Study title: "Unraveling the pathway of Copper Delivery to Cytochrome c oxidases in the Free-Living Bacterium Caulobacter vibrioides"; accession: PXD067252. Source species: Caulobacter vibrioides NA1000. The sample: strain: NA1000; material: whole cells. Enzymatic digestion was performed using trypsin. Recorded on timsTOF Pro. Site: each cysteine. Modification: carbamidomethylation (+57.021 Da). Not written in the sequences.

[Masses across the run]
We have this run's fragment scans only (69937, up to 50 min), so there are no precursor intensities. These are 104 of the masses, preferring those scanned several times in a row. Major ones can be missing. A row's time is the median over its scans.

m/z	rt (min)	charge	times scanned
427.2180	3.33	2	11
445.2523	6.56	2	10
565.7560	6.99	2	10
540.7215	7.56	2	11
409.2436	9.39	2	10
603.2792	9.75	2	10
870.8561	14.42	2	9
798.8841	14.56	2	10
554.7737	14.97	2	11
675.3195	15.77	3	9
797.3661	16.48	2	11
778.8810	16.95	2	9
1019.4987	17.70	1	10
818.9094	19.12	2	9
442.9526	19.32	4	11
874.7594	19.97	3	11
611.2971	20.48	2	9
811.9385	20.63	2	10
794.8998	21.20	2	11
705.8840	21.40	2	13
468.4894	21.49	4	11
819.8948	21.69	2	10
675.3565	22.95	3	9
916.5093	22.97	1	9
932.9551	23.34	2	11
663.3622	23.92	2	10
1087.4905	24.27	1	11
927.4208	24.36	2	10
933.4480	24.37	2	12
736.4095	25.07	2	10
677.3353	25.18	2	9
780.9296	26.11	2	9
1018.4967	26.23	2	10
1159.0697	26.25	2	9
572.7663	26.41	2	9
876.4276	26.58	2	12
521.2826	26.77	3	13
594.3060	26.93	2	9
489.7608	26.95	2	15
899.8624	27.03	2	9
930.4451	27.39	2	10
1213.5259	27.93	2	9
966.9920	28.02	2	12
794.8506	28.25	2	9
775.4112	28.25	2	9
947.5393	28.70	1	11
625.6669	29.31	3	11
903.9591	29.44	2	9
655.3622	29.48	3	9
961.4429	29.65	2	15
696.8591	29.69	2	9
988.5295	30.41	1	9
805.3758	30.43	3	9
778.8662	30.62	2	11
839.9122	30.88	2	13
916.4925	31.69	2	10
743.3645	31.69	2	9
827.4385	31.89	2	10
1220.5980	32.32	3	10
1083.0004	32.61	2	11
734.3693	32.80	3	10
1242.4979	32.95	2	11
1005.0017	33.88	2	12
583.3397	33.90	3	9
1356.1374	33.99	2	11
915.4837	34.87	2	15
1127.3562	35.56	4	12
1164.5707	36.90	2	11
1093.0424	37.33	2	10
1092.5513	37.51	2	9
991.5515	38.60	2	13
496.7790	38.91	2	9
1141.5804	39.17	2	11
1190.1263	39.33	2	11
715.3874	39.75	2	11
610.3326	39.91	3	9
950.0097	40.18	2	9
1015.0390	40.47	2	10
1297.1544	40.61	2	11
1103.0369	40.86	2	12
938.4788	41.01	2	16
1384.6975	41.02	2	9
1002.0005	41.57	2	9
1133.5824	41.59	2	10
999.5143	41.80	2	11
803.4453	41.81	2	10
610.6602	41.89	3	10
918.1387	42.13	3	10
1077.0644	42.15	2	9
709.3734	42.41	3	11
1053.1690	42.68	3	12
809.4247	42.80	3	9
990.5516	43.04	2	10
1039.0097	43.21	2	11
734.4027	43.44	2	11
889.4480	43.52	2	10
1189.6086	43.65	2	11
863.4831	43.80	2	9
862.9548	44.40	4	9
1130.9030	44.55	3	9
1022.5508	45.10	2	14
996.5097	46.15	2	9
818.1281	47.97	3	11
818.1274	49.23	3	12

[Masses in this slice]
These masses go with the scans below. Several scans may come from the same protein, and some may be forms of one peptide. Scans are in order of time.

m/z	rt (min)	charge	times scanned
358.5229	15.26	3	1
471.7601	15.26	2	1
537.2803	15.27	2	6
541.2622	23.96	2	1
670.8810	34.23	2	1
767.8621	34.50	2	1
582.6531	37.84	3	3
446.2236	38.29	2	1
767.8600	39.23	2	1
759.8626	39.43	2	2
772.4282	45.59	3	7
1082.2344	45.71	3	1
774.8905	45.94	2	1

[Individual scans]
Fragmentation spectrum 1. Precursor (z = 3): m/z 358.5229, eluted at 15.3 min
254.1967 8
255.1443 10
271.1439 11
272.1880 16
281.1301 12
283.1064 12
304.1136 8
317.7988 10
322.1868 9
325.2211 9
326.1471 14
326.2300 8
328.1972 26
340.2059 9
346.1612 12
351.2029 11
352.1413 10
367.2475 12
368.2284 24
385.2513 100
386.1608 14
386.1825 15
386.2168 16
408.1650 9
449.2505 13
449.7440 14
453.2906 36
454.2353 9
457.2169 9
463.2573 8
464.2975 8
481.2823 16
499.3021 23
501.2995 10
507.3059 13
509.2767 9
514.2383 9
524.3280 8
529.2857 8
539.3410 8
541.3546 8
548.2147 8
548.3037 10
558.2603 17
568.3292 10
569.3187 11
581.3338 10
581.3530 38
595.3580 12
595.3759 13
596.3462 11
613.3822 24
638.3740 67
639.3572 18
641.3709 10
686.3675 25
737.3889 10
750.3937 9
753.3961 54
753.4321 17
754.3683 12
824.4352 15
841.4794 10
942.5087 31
Likeliest peptide: MTADGGRPLR, 0.95
From: N-succinylglutamate 5-semialdehyde dehydrogenase 1 (astD1, Q9AAL5)
Assigned peaks:
mz,ion
385.2513,y3+ +PLR
541.3546,y4+ +R
328.1972,y6++ +GG
841.4794,y8+ +AD
942.5087,y9+ +T
368.2284,y3-NH3+
524.3280,y4-NH3+
581.3530,y5-NH3+
638.3740,y6-NH3+
753.3961,y7-NH3+
824.4352,y8-NH3+

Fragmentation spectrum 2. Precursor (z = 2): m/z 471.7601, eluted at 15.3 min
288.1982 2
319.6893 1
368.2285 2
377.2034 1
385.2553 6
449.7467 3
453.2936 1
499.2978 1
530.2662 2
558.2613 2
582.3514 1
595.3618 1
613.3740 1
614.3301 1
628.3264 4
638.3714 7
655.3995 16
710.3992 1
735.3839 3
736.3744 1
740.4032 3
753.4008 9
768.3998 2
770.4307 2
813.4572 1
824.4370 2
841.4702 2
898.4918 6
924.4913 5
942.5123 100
Likeliest peptide: TADGGRPLR, 0.99
From: N-succinylglutamate 5-semialdehyde dehydrogenase 1 (astD1, Q9AAL5)
Assigned peaks:
mz,ion
288.1982,y2+ +LR
385.2553,y3+ +P
655.3995,y6+ +GGR
770.4307,y7+ +D
841.4702,y8+ +A
558.2613,b6+
768.3998,b8+ +PL
368.2285,y3-NH3+
638.3714,y6-NH3+
319.6893,y6-NH3++
753.4008,y7-NH3+
377.2034,y7-NH3++
824.4370,y8-NH3+
530.2662,a6+
740.4032,a8+
942.5123,prec+

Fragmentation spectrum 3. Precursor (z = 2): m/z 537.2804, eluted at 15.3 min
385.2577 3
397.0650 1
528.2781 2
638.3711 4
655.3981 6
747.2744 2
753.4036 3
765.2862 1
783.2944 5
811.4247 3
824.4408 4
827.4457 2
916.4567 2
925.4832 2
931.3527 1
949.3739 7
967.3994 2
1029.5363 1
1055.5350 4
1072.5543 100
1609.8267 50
Likeliest peptide: MTADGGRPLR, 0.60; alternatively another sequence or form, 0.40
From: N-succinylglutamate 5-semialdehyde dehydrogenase 1 (astD1, Q9AAL5), if the peptide is right
Assigned peaks:
mz,ion
385.2577,y3+ +PLR
655.3981,y6+ +GGR
638.3711,y6-NH3+
753.4036,y7-NH3+
824.4408,y8-NH3+
925.4832,y9-NH3+
528.2781,prec-H2O++

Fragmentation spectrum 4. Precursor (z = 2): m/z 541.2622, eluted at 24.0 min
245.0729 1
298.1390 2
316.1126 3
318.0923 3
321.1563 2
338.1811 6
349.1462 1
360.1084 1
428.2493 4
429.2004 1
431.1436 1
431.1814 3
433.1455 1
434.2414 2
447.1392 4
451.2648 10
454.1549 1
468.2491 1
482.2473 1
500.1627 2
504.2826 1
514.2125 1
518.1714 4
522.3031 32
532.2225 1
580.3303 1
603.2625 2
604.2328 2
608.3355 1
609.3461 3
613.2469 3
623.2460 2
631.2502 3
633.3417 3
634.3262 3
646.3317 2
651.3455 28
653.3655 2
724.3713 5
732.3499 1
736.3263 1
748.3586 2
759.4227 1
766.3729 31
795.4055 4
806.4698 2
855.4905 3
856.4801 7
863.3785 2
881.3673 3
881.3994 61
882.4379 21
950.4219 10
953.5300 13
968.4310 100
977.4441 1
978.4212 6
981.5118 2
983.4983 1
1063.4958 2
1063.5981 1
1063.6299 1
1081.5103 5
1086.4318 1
Likeliest peptide: ISDDEALYR, 0.99
From: N-succinylglutamate 5-semialdehyde dehydrogenase 1 (astD1, Q9AAL5)
Assigned peaks:
mz,ion
338.1811,y2+ +YR
451.2648,y3+ +L
522.3031,y4+ +A
651.3455,y5+ +E
766.3729,y6+ +D
881.3994,y7+ +D
968.4310,y8+ +S
431.1814,b4+
631.2502,b6+ +EA
321.1563,y2-NH3+
434.2414,y3-NH3+
748.3586,y6-H2O+
950.4219,y8-H2O+
298.1390,b3-H2O+
613.2469,b6-H2O+
603.2625,a6+
1081.5103,prec+
316.1126,internal-DEA
318.0923,internal-SDD
429.2004,internal-DEAL
431.1436,internal-DDEA

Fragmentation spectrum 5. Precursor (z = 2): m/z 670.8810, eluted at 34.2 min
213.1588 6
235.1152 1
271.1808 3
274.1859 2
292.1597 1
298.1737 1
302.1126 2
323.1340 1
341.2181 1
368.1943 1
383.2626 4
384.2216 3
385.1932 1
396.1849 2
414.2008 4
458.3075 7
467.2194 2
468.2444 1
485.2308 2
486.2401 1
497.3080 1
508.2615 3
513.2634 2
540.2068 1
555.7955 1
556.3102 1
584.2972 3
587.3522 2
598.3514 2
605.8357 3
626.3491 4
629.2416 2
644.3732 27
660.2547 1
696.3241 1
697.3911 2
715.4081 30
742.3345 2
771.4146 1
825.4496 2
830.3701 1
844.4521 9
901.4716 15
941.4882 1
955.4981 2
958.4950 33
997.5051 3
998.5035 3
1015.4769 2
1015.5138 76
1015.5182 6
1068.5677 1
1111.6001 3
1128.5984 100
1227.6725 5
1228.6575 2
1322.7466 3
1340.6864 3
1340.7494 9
Likeliest peptide: IVIGGGEAGEALVR, 0.99
From: N-succinylglutamate 5-semialdehyde dehydrogenase 1 (astD1, Q9AAL5)
Assigned peaks:
mz,ion
274.1859,y2+ +VR
458.3075,y4+ +AL
587.3522,y5+ +E
644.3732,y6+ +G
715.4081,y7+ +A
844.4521,y8+ +E
901.4716,y9+ +G
958.4950,y10+ +G
1015.5182,y11+ +G
508.2615,y11++
1128.5984,y12+ +I
1227.6725,y13+ +V
213.1588,b2+ +IV
383.2626,b4+ +IG
497.3080,b6+ +GG
626.3491,b7+ +E
697.3911,b8+ +A
997.5051,y11-H2O+
555.7955,y12-H2O++
598.3514,a7+
1340.7494,prec+
998.5035,y11-H2O+ isotope

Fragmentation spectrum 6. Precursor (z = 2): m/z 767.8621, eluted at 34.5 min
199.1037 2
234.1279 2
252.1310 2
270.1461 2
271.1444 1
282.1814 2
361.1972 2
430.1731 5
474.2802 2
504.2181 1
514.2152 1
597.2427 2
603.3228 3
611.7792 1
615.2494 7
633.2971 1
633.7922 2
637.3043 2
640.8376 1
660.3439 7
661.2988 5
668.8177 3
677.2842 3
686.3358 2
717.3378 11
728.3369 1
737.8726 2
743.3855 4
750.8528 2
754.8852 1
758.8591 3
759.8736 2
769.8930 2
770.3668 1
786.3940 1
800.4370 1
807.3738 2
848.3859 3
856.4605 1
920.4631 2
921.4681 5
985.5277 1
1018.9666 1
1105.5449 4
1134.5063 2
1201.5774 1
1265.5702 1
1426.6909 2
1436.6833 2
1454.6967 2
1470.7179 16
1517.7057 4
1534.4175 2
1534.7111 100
Likeliest peptide: TPACGQLM(ox)GELWR, 0.99
From: N-succinylglutamate 5-semialdehyde dehydrogenase 1 (astD1, Q9AAL5)
Assigned peaks:
mz,ion
361.1972,y2+ +WR
474.2802,y3+ +L
603.3228,y4+ +E
660.3439,y5+ +G
807.3738,y6+ +M(ox)
920.4631,y7+ +L
1105.5449,y9+ +GQ
1265.5702,y10+ +C
633.2971,y10++
668.8177,y11++ +A
717.3378,y12++ +P
199.1037,b2+ +TP
270.1461,b3+ +A
430.1731,b4+ +C
615.2494,b6+ +GQ
728.3369,b7+ +L
743.3855,y6-CH4SO+
856.4605,y7-CH4SO+
1201.5774,y10-CH4SO+
252.1310,b3-H2O+
597.2427,b6-H2O+
758.8591,prec-H2O++
1534.7111,prec+

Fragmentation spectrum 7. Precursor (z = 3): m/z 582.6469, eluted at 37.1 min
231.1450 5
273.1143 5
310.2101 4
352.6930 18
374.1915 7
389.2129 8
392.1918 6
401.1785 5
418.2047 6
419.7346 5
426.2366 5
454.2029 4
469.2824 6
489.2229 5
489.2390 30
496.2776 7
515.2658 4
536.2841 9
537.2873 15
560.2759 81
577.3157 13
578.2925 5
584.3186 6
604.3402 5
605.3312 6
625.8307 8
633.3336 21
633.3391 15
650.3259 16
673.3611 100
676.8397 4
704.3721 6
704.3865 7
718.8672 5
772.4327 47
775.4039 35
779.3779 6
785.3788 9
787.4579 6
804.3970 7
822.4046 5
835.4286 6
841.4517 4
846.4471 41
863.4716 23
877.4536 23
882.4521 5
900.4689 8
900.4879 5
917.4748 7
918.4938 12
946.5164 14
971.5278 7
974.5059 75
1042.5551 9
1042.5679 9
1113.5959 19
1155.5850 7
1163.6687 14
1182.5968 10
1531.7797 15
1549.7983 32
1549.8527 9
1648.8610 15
Likeliest peptide: PVIDAHAAAQVLAAQDR, 0.99
From: N-succinylglutamate 5-semialdehyde dehydrogenase 1 (astD1, Q9AAL5)
Assigned peaks:
mz,ion
418.2047,y3+ +QDR
489.2390,y4+ +A
560.2759,y5+ +A
673.3611,y6+ +L
772.4327,y7+ +V
900.4879,y8+ +Q
971.5278,y9+ +A
1042.5679,y10+ +A
1113.5959,y11+ +A
625.8307,y12++ +H
718.8672,y14++ +DA
1549.7983,y15+ +I
1648.8610,y16+ +V
310.2101,b3+ +PVI
496.2776,b5+ +DA
633.3336,b6+ +H
704.3721,b7+ +A
352.6930,b7++
775.4039,b8+ +A
846.4471,b9+ +A
974.5059,b10+ +Q
537.2873,b11++ +V
273.1143,y2-NH3+
401.1785,y3-NH3+
1531.7797,y15-H2O+

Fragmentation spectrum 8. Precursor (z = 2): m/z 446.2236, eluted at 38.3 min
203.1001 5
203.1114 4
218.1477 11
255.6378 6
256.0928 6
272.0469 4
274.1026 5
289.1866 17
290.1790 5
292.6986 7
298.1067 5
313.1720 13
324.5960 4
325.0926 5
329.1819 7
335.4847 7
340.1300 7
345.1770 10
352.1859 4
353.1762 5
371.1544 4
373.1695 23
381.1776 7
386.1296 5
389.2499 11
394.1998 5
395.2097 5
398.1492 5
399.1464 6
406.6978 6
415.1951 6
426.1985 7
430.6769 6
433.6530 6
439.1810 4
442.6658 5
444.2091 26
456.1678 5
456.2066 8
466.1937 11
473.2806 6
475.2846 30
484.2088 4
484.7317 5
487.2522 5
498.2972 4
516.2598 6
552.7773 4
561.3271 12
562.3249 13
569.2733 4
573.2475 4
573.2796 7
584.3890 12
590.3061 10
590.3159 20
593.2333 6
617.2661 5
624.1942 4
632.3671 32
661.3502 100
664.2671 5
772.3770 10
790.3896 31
Likeliest peptide: TEADSVAAK, 0.99
From: N-succinylglutamate 5-semialdehyde dehydrogenase 1 (astD1, Q9AAL5)
Assigned peaks:
mz,ion
218.1477,y2+ +AK
289.1866,y3+ +A
475.2846,y5+ +SV
590.3159,y6+ +D
661.3502,y7+ +A
790.3896,y8+ +E
573.2796,y6-NH3+
772.3770,y8-H2O+
399.1464,b4-H2O+
203.1001,a2+
256.0928,internal-ADS-H2O
274.1026,internal-ADS
329.1819,internal-SVAA
373.1695,internal-ADSV

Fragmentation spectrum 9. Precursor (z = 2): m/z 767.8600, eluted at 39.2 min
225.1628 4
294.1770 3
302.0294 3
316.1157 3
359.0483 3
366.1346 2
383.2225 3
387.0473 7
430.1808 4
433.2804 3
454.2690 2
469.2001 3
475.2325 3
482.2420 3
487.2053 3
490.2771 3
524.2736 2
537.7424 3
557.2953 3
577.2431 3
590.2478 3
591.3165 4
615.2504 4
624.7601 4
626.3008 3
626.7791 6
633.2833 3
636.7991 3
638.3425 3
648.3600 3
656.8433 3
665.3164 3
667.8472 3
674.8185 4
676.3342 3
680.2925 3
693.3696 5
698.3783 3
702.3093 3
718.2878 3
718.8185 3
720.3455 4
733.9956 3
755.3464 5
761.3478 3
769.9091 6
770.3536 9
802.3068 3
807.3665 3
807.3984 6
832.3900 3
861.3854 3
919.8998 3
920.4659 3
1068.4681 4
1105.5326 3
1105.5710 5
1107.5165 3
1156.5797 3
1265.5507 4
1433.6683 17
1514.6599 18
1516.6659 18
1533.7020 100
The same precursor as scan 6, but 5 min later. The peaks in common include that scan's b4+, b6+, y6+, y7+, y9+ and y10++.
Likeliest peptide: TPACGQLM(ox)GELWR, 0.75; alternatively TPACGQLMGELW(ox)R, 0.15
Localization is not certain.
From: N-succinylglutamate 5-semialdehyde dehydrogenase 1 (astD1, Q9AAL5)
Assigned peaks (best match):
mz,ion
807.3665,y6+
920.4659,y7+ +L
1105.5326,y9+ +GQ
633.2833,y10++ +C
1433.6683,y12+ +PA
430.1808,b4+
487.2053,b5+ +G
615.2504,b6+ +Q

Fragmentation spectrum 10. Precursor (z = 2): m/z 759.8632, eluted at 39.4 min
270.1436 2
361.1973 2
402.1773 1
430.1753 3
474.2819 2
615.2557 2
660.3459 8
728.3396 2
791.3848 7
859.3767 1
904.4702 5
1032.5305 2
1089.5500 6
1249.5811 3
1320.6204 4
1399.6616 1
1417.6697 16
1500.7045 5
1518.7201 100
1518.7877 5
Against scan 6, this peptide measures about 16.00 Da lighter. The peaks in common include scan 6's b3+, b4+, b6+, b7+, y2+, y3+ and y5+. Shifted by that mass: scan 6's y6+ to 791.3848, y7+ to 904.4702, y9+ to 1089.5500, y10+ to 1249.5811.
Likeliest peptide: TPACGQLMGELWR, 0.99
From: N-succinylglutamate 5-semialdehyde dehydrogenase 1 (astD1, Q9AAL5)
Assigned peaks:
mz,ion
361.1973,y2+ +WR
474.2819,y3+ +L
660.3459,y5+ +GE
791.3848,y6+ +M
904.4702,y7+ +L
1032.5305,y8+ +Q
1089.5500,y9+ +G
1249.5811,y10+ +C
1320.6204,y11+ +A
1417.6697,y12+ +P
270.1436,b3+ +TPA
430.1753,b4+ +C
615.2557,b6+ +GQ
728.3396,b7+ +L
859.3767,b8+ +M
1399.6616,y12-H2O+
402.1773,a4+
1518.7201,prec+

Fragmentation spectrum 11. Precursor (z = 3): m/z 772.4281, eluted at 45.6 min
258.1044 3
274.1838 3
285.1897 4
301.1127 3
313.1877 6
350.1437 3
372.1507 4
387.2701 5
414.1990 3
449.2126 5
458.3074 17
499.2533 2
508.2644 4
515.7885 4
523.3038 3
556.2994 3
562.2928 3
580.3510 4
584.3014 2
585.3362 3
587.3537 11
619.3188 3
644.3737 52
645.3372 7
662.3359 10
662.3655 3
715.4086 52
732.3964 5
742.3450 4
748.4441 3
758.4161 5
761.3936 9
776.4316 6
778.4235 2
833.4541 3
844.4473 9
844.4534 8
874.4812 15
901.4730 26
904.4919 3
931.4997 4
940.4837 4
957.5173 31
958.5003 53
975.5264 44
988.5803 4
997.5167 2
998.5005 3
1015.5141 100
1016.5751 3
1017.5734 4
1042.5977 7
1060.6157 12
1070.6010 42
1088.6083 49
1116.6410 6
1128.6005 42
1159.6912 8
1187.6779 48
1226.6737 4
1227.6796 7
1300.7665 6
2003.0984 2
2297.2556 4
Relative to scan 5, this peptide measures about 974.52 Da heavier. The peaks in common include that scan's y7+, y8+, y9+, y10+, y11+, y11++, y12+ and y13+. Moved by the same mass: that scan's b2+ to 1187.6779 (b12+ here).
Likeliest peptide: AAGLPDHVLTIVIGGGEAGEALVR, 0.99
From: N-succinylglutamate 5-semialdehyde dehydrogenase 1 (astD1, Q9AAL5)
Assigned peaks:
mz,ion
274.1838,y2+ +VR
387.2701,y3+ +L
458.3074,y4+ +A
587.3537,y5+ +E
644.3737,y6+ +G
715.4086,y7+ +A
844.4534,y8+ +E
901.4730,y9+ +G
958.5003,y10+ +G
1015.5141,y11+ +G
508.2644,y11++
1128.6005,y12+ +I
1227.6796,y13+ +V
2003.0984,y20+
313.1877,b4+
662.3359,b7+ +PDH
761.3936,b8+ +V
874.4812,b9+ +L
975.5264,b10+ +T
1088.6083,b11+ +I
1187.6779,b12+ +V
1300.7665,b13+ +I
940.4837,y10-H2O+
997.5167,y11-H2O+
998.5005,y11-NH3+
499.2533,y11-H2O++
556.2994,y12-NH3++
662.3655,y14-NH3++
957.5173,b10-H2O+
1070.6010,b11-H2O+
585.3362,b12-H2O++
285.1897,a4+
1060.6157,a11+
1159.6912,a12+
301.1127,internal-GGGE
350.1437,internal-PDH
449.2126,internal-PDHV

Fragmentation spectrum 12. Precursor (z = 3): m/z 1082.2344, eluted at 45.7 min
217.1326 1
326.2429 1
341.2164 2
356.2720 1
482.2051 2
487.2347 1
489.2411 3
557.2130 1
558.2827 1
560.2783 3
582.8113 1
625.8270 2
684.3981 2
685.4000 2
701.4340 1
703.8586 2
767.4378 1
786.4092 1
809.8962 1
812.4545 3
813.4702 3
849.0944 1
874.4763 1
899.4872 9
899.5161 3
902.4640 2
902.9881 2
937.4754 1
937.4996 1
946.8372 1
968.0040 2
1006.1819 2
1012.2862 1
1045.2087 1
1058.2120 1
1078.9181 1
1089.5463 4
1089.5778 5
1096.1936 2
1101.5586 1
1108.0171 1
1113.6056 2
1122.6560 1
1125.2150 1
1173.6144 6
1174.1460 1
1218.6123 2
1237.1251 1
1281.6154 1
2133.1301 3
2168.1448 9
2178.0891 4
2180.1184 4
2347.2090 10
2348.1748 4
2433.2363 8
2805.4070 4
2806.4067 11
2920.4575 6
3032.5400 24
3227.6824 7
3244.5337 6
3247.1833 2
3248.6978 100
Relative to scan 7, this peptide measures about 1498.76 Da heavier. Shared peaks include scan 7's y4+, y5+, y11+ and y12++.
Likeliest peptide: LVIGGPFQSPAPFMGPVIDAHAAAQVLAAQDR, 0.90
From: N-succinylglutamate 5-semialdehyde dehydrogenase 1 (astD1, Q9AAL5)
Assigned peaks:
mz,ion
489.2411,y4+
560.2783,y5+ +A
1113.6056,y11+
625.8270,y12++ +H
2178.0891,y21+
1089.5463,y21++
1173.6144,y23++ +PA
2433.2363,y24+ +S
2805.4070,y27+ +PFQ
3032.5400,y30+ +IGG
326.2429,b3+ +LVI
684.3981,b7+
812.4545,b8+ +Q
899.4872,b9+ +S
1237.1251,b25++
341.2164,internal-QVL
2806.4067,y27+ isotope

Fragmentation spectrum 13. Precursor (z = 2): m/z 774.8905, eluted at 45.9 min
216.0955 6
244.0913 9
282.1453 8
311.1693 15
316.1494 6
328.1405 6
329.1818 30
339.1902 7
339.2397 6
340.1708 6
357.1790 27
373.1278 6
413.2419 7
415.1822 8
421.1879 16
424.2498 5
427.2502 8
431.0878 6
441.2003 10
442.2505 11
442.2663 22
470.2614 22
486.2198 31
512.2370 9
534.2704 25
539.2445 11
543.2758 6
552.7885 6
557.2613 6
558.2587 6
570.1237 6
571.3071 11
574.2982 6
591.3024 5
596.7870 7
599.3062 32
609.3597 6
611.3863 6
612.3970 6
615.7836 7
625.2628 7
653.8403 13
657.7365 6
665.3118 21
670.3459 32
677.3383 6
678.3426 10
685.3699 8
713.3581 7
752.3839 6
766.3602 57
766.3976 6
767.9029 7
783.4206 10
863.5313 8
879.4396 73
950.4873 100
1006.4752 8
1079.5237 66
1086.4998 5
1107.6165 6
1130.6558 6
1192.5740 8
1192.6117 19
Likeliest peptide: GDALLEALTMLMDR, 0.99
From: N-succinylglutamate 5-semialdehyde dehydrogenase 1 (astD1, Q9AAL5)
Assigned peaks:
mz,ion
421.1879,y3+ +MDR
534.2704,y4+ +L
665.3118,y5+ +M
766.3602,y6+ +T
879.4396,y7+ +L
950.4873,y8+ +A
1079.5237,y9+ +E
1192.6117,y10+ +L
244.0913,b3+ +GDA
357.1790,b4+ +L
470.2614,b5+ +L
599.3062,b6+ +E
670.3459,b7+ +A
783.4206,b8+ +L
216.0955,a3+
329.1818,a4+
442.2663,a5+
571.3071,a6+
413.2419,internal-DALL

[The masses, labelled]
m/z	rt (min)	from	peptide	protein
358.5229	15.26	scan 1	MTADGGRPLR	astD1
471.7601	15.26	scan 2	TADGGRPLR	astD1
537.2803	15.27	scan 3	MTADGGRPLR (uncertain)	astD1, if the peptide is right
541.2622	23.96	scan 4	ISDDEALYR	astD1
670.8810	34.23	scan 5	IVIGGGEAGEALVR	astD1
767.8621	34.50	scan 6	TPACGQLM(ox)GELWR	astD1
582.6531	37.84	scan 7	PVIDAHAAAQVLAAQDR	astD1
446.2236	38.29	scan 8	TEADSVAAK	astD1
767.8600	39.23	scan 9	TPACGQLM(ox)GELWR (site uncertain)	astD1
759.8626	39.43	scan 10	TPACGQLMGELWR	astD1
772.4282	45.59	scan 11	AAGLPDHVLTIVIGGGEAGEALVR	astD1
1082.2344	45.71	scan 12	LVIGGPFQSPAPFMGPVIDAHAAAQVLAAQDR	astD1
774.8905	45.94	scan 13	GDALLEALTMLMDR	astD1

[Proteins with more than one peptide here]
- Scans 1, 2, 4, 5, 6, 7, 8, 9, 10, 11, 12 and 13: 10 peptides of N-succinylglutamate 5-semialdehyde dehydrogenase 1 (astD1, Q9AAL5). These scans cover residues 85-93, 162-198, 280-335 and 396-404 of its 472 residues. Scan 3 may belong here too.